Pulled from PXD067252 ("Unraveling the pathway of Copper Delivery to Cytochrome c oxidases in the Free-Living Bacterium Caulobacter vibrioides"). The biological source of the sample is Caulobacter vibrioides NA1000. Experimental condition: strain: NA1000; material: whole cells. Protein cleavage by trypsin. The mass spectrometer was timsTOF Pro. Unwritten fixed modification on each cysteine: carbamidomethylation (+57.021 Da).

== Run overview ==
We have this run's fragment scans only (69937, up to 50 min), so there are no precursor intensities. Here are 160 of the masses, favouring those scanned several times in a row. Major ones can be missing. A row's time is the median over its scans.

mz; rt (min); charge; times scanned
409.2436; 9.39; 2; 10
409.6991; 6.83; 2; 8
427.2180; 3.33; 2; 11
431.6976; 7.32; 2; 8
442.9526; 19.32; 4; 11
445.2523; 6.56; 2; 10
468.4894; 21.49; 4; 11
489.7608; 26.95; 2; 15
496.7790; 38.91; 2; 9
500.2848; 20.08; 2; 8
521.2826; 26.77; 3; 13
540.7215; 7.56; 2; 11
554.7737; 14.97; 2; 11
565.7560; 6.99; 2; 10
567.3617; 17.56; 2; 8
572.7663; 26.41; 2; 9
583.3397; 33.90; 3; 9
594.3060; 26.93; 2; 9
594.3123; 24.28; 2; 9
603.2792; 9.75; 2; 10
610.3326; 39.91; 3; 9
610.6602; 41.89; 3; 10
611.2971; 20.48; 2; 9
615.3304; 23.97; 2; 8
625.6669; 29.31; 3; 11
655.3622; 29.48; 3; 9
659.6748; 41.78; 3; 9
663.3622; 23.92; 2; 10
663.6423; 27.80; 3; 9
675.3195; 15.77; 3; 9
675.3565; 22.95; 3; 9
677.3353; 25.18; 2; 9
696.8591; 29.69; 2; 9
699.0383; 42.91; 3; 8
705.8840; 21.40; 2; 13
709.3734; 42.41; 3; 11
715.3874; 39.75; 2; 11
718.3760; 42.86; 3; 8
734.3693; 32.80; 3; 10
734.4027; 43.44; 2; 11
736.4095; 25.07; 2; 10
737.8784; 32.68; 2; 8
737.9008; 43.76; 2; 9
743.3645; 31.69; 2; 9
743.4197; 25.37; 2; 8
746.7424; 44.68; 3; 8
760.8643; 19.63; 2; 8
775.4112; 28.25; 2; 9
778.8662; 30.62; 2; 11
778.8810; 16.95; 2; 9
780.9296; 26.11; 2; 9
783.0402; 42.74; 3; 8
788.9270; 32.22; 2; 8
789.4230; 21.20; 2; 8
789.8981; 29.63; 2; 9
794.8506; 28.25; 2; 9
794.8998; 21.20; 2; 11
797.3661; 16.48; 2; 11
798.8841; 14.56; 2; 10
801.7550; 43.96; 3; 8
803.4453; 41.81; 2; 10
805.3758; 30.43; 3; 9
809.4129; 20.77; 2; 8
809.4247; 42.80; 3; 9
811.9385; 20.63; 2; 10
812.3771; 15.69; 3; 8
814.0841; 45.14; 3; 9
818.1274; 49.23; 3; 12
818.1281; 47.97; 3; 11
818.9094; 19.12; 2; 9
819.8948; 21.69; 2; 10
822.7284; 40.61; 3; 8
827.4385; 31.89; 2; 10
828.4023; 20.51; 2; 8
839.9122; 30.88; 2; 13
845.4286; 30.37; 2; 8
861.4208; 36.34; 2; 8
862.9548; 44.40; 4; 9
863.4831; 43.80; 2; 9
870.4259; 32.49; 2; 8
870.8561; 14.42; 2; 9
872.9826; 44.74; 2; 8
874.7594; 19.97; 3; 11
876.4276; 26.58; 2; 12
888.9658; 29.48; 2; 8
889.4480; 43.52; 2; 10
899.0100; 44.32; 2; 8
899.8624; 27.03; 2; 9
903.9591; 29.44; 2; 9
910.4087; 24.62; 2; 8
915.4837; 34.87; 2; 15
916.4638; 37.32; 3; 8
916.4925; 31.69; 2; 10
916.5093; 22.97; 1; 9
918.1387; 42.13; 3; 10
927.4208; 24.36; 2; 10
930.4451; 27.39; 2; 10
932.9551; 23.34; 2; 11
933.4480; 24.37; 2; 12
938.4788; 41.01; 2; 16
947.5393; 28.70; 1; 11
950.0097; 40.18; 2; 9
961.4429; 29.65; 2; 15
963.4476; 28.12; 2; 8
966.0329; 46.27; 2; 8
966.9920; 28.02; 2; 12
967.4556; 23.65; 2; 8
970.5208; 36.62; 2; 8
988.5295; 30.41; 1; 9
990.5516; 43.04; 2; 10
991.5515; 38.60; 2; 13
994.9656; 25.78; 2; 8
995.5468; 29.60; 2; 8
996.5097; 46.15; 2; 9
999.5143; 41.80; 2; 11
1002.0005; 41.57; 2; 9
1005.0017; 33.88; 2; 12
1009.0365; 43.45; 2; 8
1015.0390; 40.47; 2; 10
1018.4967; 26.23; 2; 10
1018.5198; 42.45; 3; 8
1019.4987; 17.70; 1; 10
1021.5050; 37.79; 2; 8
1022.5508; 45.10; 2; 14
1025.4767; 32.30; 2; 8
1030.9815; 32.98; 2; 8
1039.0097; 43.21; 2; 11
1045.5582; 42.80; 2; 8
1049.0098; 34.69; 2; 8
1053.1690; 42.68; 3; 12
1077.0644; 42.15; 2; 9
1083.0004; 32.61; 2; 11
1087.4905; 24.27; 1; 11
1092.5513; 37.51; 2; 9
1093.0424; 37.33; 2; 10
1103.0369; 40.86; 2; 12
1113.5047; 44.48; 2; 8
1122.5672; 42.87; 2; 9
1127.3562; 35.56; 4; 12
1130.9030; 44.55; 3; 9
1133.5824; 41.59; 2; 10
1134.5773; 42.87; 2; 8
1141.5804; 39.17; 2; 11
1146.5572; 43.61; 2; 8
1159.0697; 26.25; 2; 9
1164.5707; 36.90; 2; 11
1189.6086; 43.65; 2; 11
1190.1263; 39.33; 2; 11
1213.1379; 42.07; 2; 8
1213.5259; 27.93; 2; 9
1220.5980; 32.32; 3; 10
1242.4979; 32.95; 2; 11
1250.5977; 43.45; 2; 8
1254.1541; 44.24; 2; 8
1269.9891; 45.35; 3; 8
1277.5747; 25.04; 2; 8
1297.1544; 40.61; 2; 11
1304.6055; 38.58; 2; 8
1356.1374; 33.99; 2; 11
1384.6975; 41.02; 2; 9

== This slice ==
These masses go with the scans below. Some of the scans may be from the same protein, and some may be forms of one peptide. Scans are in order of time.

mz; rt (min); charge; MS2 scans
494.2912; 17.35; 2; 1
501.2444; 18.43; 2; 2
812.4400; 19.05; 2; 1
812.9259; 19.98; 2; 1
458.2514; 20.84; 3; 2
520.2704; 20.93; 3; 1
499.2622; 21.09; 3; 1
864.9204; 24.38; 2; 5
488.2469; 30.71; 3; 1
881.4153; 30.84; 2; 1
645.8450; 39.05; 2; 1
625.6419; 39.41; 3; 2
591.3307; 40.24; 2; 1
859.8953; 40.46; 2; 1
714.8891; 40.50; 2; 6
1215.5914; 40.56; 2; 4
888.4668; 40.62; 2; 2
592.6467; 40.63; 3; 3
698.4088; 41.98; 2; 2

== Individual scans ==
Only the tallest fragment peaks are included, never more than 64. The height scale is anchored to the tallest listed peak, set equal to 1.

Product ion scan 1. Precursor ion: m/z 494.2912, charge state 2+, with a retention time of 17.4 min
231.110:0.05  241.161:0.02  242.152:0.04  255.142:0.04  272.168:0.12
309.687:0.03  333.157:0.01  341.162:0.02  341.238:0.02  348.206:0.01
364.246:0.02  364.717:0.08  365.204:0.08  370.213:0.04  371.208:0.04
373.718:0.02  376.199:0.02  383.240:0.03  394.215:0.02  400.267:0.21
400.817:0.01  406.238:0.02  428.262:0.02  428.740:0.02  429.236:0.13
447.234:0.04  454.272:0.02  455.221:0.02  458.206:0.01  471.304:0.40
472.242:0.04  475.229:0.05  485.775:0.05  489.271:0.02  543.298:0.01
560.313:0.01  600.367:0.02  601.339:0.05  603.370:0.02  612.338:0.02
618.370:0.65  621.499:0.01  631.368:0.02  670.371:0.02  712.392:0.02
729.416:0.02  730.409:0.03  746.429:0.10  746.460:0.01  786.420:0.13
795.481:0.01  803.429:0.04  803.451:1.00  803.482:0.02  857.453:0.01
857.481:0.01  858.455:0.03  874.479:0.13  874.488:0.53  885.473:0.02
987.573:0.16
Putative peptide: IAGQFAKPR
Probability: 99%
From: Phospho-2-dehydro-3-deoxyheptonate aldolase (CCNA_02385, A0A0H3CBY3)
Matched peaks: {"242.152": "b(3)", "255.142": "y(2)-NH3", "272.168": "y(2)", "309.687": "y(5)++", "333.157": "internal GQF", "365.204": "y(6)-NH3++", "370.213": "b(4)", "373.718": "y(6)++", "383.240": "y(3)-NH3", "400.267": "y(3)", "429.236": "y(8)-NH3++", "454.272": "y(4)-NH3", "471.304": "y(4)", "485.775": "parent-NH3++", "601.339": "y(5)-NH3", "618.370": "y(5)", "746.429": "y(6)", "786.420": "y(7)-NH3", "803.451": "y(7)", "857.453": "y(8)-NH3", "874.488": "y(8)", "987.573": "parent"}

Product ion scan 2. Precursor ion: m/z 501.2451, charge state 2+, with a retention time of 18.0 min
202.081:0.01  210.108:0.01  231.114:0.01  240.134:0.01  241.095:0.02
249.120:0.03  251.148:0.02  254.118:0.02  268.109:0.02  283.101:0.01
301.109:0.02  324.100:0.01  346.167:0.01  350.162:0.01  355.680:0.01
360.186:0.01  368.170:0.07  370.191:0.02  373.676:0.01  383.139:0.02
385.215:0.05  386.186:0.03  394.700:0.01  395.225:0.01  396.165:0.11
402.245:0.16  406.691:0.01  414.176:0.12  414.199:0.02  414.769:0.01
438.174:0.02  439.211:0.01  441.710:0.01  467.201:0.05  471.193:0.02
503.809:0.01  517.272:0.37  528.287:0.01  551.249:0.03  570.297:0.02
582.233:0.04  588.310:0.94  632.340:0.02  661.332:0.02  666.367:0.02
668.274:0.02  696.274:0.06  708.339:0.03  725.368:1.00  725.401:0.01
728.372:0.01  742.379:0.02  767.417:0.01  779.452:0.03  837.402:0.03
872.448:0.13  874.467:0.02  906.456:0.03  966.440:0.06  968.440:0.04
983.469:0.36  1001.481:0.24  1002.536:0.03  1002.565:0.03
Putative peptide: EFHADNIR
Probability: 99%
From: Phospho-2-dehydro-3-deoxyheptonate aldolase (CCNA_02385, A0A0H3CBY3)
Matched peaks: {"249.120": "a(2)", "385.215": "y(3)-NH3", "386.186": "a(3)", "396.165": "b(3)-H2O", "402.245": "y(3)", "414.176": "b(3)", "414.199": "internal ADNI", "438.174": "internal HADN", "467.201": "b(4)-H2O", "517.272": "y(4)", "570.297": "y(5)-H2O", "582.233": "b(5)-H2O", "588.310": "y(5)", "696.274": "b(6)-H2O", "708.339": "y(6)-NH3", "725.368": "y(6)", "1001.481": "parent"}

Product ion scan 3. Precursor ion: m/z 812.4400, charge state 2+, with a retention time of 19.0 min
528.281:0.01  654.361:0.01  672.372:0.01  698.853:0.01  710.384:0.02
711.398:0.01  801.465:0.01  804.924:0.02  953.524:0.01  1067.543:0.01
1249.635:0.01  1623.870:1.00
Putative peptide: KVETVDKNGTTLYR
Probability: 60%
From: Cell division protein FtsN (ftsN, B8GX61), if the peptide is right
Matched peaks: {"528.281": "b(10)-NH3++", "698.853": "y(12)++", "710.384": "y(6)", "953.524": "b(9)-H2O", "1067.543": "y(9)", "1249.635": "y(11)-H2O", "1623.870": "parent"}

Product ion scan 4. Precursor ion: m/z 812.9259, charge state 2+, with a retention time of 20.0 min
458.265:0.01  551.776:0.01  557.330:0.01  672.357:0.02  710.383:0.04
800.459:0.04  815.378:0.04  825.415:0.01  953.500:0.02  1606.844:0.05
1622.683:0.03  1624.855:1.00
Putative peptide: KVETVDKN[Deamidated]GTTLYR
Probability: 90%
From: Cell division protein FtsN (ftsN, B8GX61)
Matched peaks: {"458.265": "b(4)", "557.330": "b(5)", "672.357": "b(6)", "710.383": "y(6)", "800.459": "b(7)", "825.415": "y(7)", "953.500": "y(8)", "1624.855": "parent"}

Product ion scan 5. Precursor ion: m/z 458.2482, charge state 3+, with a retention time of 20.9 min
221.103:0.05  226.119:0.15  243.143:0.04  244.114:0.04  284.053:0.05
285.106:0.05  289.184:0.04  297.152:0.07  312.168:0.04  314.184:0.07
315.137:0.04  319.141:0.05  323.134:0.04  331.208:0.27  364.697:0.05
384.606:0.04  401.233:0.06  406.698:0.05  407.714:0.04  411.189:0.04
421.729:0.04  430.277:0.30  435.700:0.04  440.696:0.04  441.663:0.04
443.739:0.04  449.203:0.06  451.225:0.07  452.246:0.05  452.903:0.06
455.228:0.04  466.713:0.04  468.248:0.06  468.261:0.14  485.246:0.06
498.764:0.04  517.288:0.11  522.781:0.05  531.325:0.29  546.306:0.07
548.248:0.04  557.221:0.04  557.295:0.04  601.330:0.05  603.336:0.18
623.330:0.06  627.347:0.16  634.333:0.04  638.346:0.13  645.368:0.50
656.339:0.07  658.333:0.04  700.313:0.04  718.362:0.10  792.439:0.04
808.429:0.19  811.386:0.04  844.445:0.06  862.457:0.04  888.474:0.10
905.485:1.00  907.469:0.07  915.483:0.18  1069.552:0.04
Putative peptide: PGANKPYNTVVGR
Probability: 99%
From: Glutamate synthase [NADPH] large chain (gltB, A0A0H3CDU5)
Matched peaks: {"226.119": "b(3)", "314.184": "y(3)-NH3", "323.134": "b(4)-NH3", "331.208": "y(3)", "364.697": "b(7)++", "430.277": "y(4)", "451.225": "b(5)-NH3", "452.246": "parent-H2O+++", "468.261": "b(5)", "517.288": "y(9)++", "531.325": "y(5)", "601.330": "y(11)-NH3++", "638.346": "y(12)++", "645.368": "y(6)", "808.429": "y(7)", "905.485": "y(8)"}

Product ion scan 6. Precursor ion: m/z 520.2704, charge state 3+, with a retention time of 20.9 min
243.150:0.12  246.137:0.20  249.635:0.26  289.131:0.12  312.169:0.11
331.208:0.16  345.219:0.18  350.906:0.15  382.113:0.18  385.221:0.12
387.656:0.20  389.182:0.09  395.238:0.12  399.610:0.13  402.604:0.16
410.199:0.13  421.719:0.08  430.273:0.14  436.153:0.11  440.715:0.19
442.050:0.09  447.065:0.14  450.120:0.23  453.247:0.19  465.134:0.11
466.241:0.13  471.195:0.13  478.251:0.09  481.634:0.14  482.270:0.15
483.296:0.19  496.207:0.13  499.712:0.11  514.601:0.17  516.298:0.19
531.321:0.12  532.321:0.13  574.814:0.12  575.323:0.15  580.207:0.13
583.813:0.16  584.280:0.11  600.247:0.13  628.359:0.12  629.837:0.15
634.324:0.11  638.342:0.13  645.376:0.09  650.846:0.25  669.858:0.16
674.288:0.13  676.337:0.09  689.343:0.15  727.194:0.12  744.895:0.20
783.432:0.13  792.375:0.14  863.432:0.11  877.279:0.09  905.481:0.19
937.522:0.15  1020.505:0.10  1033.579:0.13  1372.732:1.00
Relative to scan 5, this peptide measures about 186.07 Da heavier. Recurring here: scan 5's y(3), y(4), y(5), y(6), y(8) and y(12)++.
Putative peptide: ADPGANKPYNTVVGR
Probability: 99%
From: Glutamate synthase [NADPH] large chain (gltB, A0A0H3CDU5)
Matched peaks: {"331.208": "y(3)", "430.273": "y(4)", "453.247": "y(8)++", "514.601": "parent-NH3+++", "531.321": "y(5)", "629.837": "y(12)-NH3++", "638.342": "y(12)++", "645.376": "y(6)", "905.481": "y(8)", "1033.579": "y(9)", "1372.732": "y(13)"}

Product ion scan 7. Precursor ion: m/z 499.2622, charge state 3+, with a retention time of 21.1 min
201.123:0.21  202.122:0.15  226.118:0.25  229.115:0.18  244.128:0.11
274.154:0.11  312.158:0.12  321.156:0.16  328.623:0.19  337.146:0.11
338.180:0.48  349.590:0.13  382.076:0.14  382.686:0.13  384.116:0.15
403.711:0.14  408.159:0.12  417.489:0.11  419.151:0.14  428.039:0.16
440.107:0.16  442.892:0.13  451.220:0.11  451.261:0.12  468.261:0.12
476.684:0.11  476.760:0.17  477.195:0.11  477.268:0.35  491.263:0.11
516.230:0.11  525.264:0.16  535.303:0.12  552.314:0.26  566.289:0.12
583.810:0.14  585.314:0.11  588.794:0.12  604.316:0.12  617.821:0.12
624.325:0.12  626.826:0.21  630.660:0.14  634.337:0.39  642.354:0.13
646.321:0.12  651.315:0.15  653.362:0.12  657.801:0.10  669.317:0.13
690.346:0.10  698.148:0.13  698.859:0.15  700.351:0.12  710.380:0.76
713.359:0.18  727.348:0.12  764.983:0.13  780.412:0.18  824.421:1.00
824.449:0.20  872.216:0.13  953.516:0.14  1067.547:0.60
Putative peptide: VETVDKNGTTLYR
Probability: 99%
From: Cell division protein FtsN (ftsN, B8GX61)
Matched peaks: {"201.123": "a(2)", "229.115": "b(2)", "244.128": "internal DK", "312.158": "b(3)-H2O", "321.156": "y(2)-NH3", "338.180": "y(2)", "403.711": "y(7)-H2O++", "451.261": "y(3)", "476.760": "y(8)++", "525.264": "y(9)-H2O++", "552.314": "y(4)", "583.810": "y(10)++", "634.337": "y(11)++", "653.362": "y(5)", "690.346": "y(12)-NH3++", "698.859": "y(12)++", "710.380": "y(6)", "824.421": "y(7)", "1067.547": "y(9)"}

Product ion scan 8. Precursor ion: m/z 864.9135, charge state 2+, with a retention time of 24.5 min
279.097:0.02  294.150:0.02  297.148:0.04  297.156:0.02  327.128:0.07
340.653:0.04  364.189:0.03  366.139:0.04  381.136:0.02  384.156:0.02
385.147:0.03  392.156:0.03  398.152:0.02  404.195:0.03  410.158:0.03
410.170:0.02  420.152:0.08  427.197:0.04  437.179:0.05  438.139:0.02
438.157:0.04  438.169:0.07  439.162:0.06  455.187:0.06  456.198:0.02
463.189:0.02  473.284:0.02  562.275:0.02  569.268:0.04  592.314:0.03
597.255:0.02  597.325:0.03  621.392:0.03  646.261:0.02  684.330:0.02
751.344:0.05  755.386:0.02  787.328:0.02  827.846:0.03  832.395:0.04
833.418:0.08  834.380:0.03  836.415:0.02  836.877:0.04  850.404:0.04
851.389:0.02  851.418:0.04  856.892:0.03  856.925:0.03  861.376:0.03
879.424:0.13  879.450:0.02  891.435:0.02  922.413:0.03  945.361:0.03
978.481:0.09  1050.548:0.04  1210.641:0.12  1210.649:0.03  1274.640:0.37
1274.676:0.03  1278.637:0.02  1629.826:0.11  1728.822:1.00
Putative peptide: GPNDAPQAVGTEVAQM[Oxidation]K
Probability: 90%
From: Cell division protein FtsN (ftsN, B8GX61)
Matched peaks: {"294.150": "y(2)", "297.156": "internal APQ", "327.128": "internal PND", "366.139": "b(4)-H2O", "384.156": "b(4)", "404.195": "y(3)-H2O", "427.197": "a(5)", "437.179": "b(5)-H2O", "438.157": "b(5)-NH3", "455.187": "b(5)", "592.314": "y(5)", "751.344": "b(8)", "832.395": "b(9)-H2O", "836.415": "y(16)++", "850.404": "b(9)", "879.424": "y(8)", "978.481": "y(9)", "1210.641": "y(12)-CH4SO", "1274.640": "y(12)", "1728.822": "parent"}

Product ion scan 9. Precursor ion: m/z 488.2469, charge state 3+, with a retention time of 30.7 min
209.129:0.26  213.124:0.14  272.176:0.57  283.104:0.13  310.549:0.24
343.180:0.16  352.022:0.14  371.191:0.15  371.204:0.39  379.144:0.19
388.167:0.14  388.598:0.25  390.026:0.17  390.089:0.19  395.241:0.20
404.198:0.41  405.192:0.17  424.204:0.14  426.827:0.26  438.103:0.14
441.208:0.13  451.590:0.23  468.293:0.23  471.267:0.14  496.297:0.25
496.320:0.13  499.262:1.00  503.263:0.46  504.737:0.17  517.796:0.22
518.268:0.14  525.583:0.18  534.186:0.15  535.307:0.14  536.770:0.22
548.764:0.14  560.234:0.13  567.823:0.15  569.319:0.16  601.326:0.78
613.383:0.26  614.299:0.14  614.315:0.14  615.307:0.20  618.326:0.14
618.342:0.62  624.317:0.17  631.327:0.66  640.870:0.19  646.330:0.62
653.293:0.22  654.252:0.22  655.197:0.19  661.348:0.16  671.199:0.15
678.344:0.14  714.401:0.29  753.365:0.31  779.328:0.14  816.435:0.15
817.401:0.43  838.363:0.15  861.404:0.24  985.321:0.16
Putative peptide: VRDQFWQVCPK
Probability: 99%
From: Glutamate synthase [NADPH] large chain (gltB, A0A0H3CDU5)
Matched peaks: {"371.204": "b(3)", "388.167": "internal QVC", "404.198": "y(3)", "471.267": "a(4)", "499.262": "b(4)", "503.263": "y(4)", "614.299": "y(5)-NH3", "631.327": "y(5)", "646.330": "b(5)", "817.401": "y(6)"}

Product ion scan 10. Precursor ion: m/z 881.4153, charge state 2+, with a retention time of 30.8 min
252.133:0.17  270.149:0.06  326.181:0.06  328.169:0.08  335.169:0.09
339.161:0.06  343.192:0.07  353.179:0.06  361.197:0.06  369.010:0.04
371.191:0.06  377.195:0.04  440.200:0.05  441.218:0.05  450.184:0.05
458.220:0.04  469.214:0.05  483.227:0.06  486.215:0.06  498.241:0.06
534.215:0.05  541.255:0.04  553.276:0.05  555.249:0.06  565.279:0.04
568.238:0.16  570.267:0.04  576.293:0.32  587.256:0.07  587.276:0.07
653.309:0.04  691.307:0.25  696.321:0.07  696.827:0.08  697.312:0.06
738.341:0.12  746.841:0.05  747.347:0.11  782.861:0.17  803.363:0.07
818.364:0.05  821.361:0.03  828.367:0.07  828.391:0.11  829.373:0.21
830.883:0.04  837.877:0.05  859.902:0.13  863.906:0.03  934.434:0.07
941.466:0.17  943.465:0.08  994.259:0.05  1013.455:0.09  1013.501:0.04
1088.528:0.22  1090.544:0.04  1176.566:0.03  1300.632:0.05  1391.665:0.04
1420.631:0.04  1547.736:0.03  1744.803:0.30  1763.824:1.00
Putative peptide: TPATSESFIHDGSAWR
Probability: 99%
From: Uncharacterized protein (CCNA_01371, A0A0H3C971)
Matched peaks: {"252.133": "b(3)-H2O", "270.149": "b(3)", "353.179": "b(4)-H2O", "361.197": "y(2)", "371.191": "b(4)", "458.220": "b(5)", "486.215": "internal PATSE", "576.293": "y(5)", "587.276": "b(6)", "691.307": "y(6)", "696.321": "y(12)++", "696.827": "y(12)++ M+1", "738.341": "y(13)-NH3++", "746.841": "y(13)++", "803.363": "b(8)-H2O", "821.361": "b(8)", "828.367": "y(7)", "830.883": "y(15)++", "934.434": "b(9)", "941.466": "y(8)", "1088.528": "y(9)"}

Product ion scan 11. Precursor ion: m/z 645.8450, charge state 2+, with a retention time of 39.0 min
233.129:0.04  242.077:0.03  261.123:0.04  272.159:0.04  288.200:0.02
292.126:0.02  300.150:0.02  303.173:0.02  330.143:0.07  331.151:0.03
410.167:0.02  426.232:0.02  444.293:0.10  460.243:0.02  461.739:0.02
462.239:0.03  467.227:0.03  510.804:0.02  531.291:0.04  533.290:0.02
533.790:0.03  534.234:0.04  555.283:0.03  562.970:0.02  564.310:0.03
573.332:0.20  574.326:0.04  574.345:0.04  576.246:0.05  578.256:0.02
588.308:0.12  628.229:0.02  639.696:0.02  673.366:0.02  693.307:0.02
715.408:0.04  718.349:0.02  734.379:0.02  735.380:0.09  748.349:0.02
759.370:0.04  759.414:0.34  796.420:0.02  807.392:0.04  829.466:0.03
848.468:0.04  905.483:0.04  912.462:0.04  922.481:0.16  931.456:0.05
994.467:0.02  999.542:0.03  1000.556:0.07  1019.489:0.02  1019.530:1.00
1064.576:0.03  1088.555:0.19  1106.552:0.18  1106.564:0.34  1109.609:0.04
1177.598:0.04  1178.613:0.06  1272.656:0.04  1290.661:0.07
Putative peptide: LASPYWEGVLR
Probability: 99%
From: Glutamate synthase [NADPH] large chain (gltB, A0A0H3CDU5)
Matched peaks: {"233.129": "internal PY-CO", "261.123": "internal PY", "272.159": "b(3)", "288.200": "y(2)", "444.293": "y(4)", "461.739": "y(7)++", "534.234": "internal SPYW", "573.332": "y(5)", "576.246": "internal PYWE", "718.349": "b(6)", "759.414": "y(6)", "922.481": "y(7)", "1019.530": "y(8)", "1088.555": "y(9)-H2O", "1106.564": "y(9)", "1177.598": "y(10)"}

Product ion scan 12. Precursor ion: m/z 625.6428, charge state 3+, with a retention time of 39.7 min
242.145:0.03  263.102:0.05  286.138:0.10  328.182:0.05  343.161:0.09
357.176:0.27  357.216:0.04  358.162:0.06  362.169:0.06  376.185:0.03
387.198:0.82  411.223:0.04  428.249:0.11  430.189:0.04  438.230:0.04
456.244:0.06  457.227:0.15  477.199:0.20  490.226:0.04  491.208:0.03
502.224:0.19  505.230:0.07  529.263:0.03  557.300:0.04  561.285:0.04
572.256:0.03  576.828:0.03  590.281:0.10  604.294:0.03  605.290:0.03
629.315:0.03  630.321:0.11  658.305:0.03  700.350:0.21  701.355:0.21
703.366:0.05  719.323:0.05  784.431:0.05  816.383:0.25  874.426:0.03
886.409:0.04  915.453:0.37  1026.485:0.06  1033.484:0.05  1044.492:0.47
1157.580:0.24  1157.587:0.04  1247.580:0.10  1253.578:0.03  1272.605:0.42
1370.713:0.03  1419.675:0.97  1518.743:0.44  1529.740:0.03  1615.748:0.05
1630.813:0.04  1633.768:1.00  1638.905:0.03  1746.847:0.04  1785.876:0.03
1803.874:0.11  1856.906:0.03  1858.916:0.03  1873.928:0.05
Putative peptide: unassigned

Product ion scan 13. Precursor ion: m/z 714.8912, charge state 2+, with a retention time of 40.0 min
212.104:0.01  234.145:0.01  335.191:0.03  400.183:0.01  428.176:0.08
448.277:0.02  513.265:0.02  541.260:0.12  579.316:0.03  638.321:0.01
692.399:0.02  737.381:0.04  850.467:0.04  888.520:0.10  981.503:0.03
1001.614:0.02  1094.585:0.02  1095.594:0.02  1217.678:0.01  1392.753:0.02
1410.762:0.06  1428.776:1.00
Putative peptide: QT[Dehydrated]SEIPVIMLTSK
Probability: 85%
From: Two-component response regulator chvI (chvI, A0A0H3C437)
Matched peaks: {"212.104": "b(2)", "234.145": "y(2)", "335.191": "y(3)", "400.183": "a(4)", "428.176": "b(4)", "448.277": "y(4)", "513.265": "a(5)", "541.260": "b(5)", "579.316": "y(5)", "638.321": "b(6)", "692.399": "y(6)", "737.381": "b(7)", "850.467": "b(8)", "888.520": "y(8)", "981.503": "b(9)", "1001.614": "y(9)", "1094.585": "b(10)", "1095.594": "b(10) M+1", "1217.678": "y(11)", "1428.776": "parent"}

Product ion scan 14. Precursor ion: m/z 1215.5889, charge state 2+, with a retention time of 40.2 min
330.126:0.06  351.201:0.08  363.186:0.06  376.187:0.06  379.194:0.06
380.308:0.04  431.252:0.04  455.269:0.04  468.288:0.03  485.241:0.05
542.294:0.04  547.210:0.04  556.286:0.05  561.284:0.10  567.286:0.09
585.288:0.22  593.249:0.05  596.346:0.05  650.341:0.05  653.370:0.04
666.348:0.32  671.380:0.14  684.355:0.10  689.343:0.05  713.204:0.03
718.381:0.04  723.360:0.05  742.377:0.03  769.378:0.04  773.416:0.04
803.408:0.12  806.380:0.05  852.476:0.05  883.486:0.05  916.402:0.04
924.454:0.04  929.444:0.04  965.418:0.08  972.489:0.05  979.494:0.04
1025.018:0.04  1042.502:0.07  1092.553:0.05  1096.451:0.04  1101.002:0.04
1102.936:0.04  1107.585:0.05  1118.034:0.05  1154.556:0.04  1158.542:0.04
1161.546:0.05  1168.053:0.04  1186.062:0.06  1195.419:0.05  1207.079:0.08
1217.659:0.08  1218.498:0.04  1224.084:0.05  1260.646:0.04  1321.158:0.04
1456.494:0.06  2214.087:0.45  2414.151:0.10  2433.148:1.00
Putative peptide: none found
Part of the spectrum fits: SEPAVTVGGPFELVDQNGAPTSEK [z=2] - y(3) 363.186, y(5) 561.284, b(6) 585.288, b(7) 684.355, y(7) 689.343

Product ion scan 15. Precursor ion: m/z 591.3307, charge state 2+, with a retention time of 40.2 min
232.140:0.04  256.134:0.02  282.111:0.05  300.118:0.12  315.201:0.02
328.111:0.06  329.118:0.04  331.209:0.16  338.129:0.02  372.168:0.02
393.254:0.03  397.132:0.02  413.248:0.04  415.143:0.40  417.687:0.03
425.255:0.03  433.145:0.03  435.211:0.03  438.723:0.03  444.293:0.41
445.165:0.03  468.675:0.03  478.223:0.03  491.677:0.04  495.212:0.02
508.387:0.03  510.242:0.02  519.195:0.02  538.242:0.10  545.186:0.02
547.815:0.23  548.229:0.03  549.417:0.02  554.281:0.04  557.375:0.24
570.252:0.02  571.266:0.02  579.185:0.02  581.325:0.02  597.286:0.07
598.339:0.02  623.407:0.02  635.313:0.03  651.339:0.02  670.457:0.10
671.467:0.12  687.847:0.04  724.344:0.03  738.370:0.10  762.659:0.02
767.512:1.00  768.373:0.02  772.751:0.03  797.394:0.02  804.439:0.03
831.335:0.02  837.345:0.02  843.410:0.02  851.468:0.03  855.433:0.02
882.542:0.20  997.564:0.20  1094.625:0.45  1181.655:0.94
Putative peptide: SPDDPLILVGR
Probability: 99%
From: Ribosome maturation factor RimM (rimM, Q9A2B4)
Matched peaks: {"232.140": "y(2)", "282.111": "b(3)-H2O", "300.118": "b(3)", "328.111": "internal PDD", "331.209": "y(3)", "397.132": "b(4)-H2O", "415.143": "b(4)", "444.293": "y(4)", "547.815": "y(10)++", "557.375": "y(5)", "670.457": "y(6)", "738.370": "b(7)", "767.512": "y(7)", "882.542": "y(8)", "997.564": "y(9)", "1094.625": "y(10)", "1181.655": "parent"}

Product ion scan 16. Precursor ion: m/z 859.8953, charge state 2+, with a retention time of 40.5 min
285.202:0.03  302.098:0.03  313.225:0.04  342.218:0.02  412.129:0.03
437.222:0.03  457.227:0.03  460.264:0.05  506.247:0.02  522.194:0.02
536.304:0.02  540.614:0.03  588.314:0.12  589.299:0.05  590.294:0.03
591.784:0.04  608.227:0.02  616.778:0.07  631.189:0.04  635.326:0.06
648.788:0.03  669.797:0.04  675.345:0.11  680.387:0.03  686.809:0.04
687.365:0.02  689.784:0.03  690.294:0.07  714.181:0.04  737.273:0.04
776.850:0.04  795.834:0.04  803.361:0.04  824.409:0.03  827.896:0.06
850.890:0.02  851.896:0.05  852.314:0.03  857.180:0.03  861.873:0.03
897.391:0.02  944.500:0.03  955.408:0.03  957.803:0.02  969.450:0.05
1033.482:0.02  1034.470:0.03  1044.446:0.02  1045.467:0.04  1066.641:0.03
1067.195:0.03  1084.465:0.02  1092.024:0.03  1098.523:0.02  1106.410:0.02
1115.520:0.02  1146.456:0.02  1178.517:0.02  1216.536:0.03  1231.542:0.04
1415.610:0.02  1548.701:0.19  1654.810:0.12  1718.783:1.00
Putative peptide: GLLGM[Oxidation]FDM[Oxidation]FSGGAVER
Probability: 99%
From: Protein translocase subunit SecY (secY, A0A0H3C710)
Matched peaks: {"588.314": "y(6)", "635.326": "b(6)", "675.345": "y(7)", "689.784": "y(12)++", "850.890": "parent-H2O++", "897.391": "b(8)", "969.450": "y(9)", "1044.446": "b(9)", "1084.465": "y(10)", "1231.542": "y(11)", "1415.610": "b(14)", "1548.701": "y(14)"}

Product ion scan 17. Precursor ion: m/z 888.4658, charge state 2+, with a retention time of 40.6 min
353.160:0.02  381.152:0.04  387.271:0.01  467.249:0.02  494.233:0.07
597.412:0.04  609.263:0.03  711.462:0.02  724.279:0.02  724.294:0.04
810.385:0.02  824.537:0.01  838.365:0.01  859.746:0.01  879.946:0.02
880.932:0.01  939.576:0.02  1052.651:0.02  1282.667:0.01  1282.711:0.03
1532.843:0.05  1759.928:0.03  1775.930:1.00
Putative peptide: GGEHLDDLDLNPLLVR
Probability: 99%
From: Glutamate synthase [NADPH] large chain (gltB, A0A0H3CDU5)
Matched peaks: {"353.160": "a(4)", "381.152": "b(4)", "387.271": "y(3)", "494.233": "b(5)", "597.412": "y(5)", "609.263": "b(6)", "711.462": "y(6)", "724.294": "b(7)", "824.537": "y(7)", "879.946": "parent-NH3++", "939.576": "y(8)", "1052.651": "y(9)", "1282.711": "y(11)", "1532.843": "y(13)", "1775.930": "parent"}

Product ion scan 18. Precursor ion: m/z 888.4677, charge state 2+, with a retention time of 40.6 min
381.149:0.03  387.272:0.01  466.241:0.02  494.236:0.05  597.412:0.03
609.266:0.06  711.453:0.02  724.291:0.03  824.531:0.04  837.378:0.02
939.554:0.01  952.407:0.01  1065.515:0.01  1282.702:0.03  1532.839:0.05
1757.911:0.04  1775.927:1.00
The same precursor as scan 17 and at about the same time. The peaks in common include scan 17's b(7), y(3), y(5), y(6), y(7), y(8), y(11) and y(13).
Putative peptide: GGEHLDDLDLNPLLVR
Probability: 99%
From: Glutamate synthase [NADPH] large chain (gltB, A0A0H3CDU5)
Matched peaks: {"381.149": "b(4)", "387.272": "y(3)", "466.241": "a(5)", "494.236": "b(5)", "597.412": "y(5)", "609.266": "b(6)", "711.453": "y(6)", "724.291": "b(7)", "824.531": "y(7)", "837.378": "b(8)", "939.554": "y(8)", "952.407": "b(9)", "1282.702": "y(11)", "1532.839": "y(13)", "1775.927": "parent"}

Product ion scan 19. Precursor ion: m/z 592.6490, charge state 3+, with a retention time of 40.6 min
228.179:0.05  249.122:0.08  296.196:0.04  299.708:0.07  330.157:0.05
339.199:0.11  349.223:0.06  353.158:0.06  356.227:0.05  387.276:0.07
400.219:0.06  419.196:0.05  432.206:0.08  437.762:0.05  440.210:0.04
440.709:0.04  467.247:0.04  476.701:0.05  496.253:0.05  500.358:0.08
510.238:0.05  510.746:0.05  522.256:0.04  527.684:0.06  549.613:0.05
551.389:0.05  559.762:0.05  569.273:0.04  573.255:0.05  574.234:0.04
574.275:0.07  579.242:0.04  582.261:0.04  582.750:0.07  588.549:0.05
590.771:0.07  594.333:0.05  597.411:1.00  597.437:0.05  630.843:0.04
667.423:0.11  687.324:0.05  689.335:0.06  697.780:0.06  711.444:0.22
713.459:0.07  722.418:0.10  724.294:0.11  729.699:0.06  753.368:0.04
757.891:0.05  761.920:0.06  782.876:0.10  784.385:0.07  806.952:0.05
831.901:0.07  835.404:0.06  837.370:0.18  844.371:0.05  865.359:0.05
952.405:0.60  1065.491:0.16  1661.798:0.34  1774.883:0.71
The same neutral mass as scan 18, in a different charge state and at about the same time. Shared peaks include scan 18's b(7), b(8), b(9), y(3), y(5) and y(6).
Putative peptide: GGEHLDDLDLNPLLVR
Probability: 90%
From: Glutamate synthase [NADPH] large chain (gltB, A0A0H3CDU5)
Matched peaks: {"356.227": "y(6)++", "387.276": "y(3)", "419.196": "b(8)++", "476.701": "b(9)++", "500.358": "y(4)", "597.411": "y(5)", "711.444": "y(6)", "724.294": "b(7)", "837.370": "b(8)", "952.405": "b(9)", "1065.491": "b(10)"}

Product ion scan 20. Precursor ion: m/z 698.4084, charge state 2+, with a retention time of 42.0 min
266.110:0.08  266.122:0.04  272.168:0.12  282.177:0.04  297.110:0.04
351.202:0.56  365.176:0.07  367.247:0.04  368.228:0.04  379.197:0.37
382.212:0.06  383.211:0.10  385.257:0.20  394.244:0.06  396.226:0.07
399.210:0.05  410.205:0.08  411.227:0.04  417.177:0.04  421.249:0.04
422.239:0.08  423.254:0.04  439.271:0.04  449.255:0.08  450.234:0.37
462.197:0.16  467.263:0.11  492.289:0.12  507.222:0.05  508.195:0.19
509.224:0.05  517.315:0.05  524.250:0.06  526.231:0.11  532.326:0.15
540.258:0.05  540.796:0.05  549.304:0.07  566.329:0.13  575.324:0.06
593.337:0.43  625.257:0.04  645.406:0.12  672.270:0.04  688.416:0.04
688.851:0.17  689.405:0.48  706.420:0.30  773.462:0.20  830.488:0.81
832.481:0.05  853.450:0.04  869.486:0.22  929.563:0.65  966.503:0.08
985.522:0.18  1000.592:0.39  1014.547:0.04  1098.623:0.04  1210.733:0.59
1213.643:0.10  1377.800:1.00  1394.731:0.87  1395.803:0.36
Putative peptide: QGPIAVGQIFLPR
Probability: 99%
From: Glutamate synthase [NADPH] large chain (gltB, A0A0H3CDU5)
Matched peaks: {"266.110": "b(3)-NH3", "272.168": "y(2)", "367.247": "y(3)-H2O", "368.228": "y(3)-NH3", "379.197": "b(4)-NH3", "385.257": "y(3)", "396.226": "b(4)", "449.255": "b(5)-H2O", "450.234": "b(5)-NH3", "467.263": "b(5)", "492.289": "y(9)-NH3++", "532.326": "y(4)", "549.304": "b(6)-NH3", "566.329": "b(6)", "645.406": "y(5)", "689.405": "parent-H2O++", "773.462": "y(6)", "830.488": "y(7)", "929.563": "y(8)", "1000.592": "y(9)", "1210.733": "y(11)", "1395.803": "parent"}

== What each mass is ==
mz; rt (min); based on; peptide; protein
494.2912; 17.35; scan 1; IAGQFAKPR; Phospho-2-dehydro-3-deoxyheptonate aldolase (A0A0H3CBY3)
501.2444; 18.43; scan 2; EFHADNIR; Phospho-2-dehydro-3-deoxyheptonate aldolase (A0A0H3CBY3)
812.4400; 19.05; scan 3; KVETVDKNGTTLYR (uncertain); ftsN, if the peptide is right
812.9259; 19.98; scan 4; KVETVDKN[Deamidated]GTTLYR; ftsN
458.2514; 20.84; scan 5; PGANKPYNTVVGR; gltB
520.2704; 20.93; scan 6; ADPGANKPYNTVVGR; gltB
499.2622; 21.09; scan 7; VETVDKNGTTLYR; ftsN
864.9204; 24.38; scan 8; GPNDAPQAVGTEVAQM[Oxidation]K; ftsN
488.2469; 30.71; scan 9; VRDQFWQVCPK; gltB
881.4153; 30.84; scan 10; TPATSESFIHDGSAWR; Uncharacterized protein (A0A0H3C971)
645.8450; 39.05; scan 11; LASPYWEGVLR; gltB
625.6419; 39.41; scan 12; unknown; -
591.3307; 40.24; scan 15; SPDDPLILVGR; rimM
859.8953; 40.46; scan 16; GLLGM[Oxidation]FDM[Oxidation]FSGGAVER; secY
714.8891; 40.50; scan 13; QT[Dehydrated]SEIPVIMLTSK; chvI
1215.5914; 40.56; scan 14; unknown; -
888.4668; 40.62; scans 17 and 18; GGEHLDDLDLNPLLVR; gltB
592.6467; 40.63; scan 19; GGEHLDDLDLNPLLVR; gltB
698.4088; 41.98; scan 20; QGPIAVGQIFLPR; gltB

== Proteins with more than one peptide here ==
- Scans 1 and 2: 2 peptides of Phospho-2-dehydro-3-deoxyheptonate aldolase (CCNA_02385, A0A0H3CBY3). These scans cover residues 76-83 and 110-118 of its 459 residues.
- Scans 4, 7 and 8: 3 peptides of Cell division protein FtsN (ftsN, B8GX61). These scans cover residues 59-75 and 224-237 of its 266 residues. Scan 3 may belong here too.
- Scans 5, 6, 9, 11, 17, 18, 19 and 20: 6 peptides of Glutamate synthase [NADPH] large chain (gltB, A0A0H3CDU5). These scans cover residues 97-109, 1203-1233, 1443-1453 and 1478-1488 of its 1508 residues.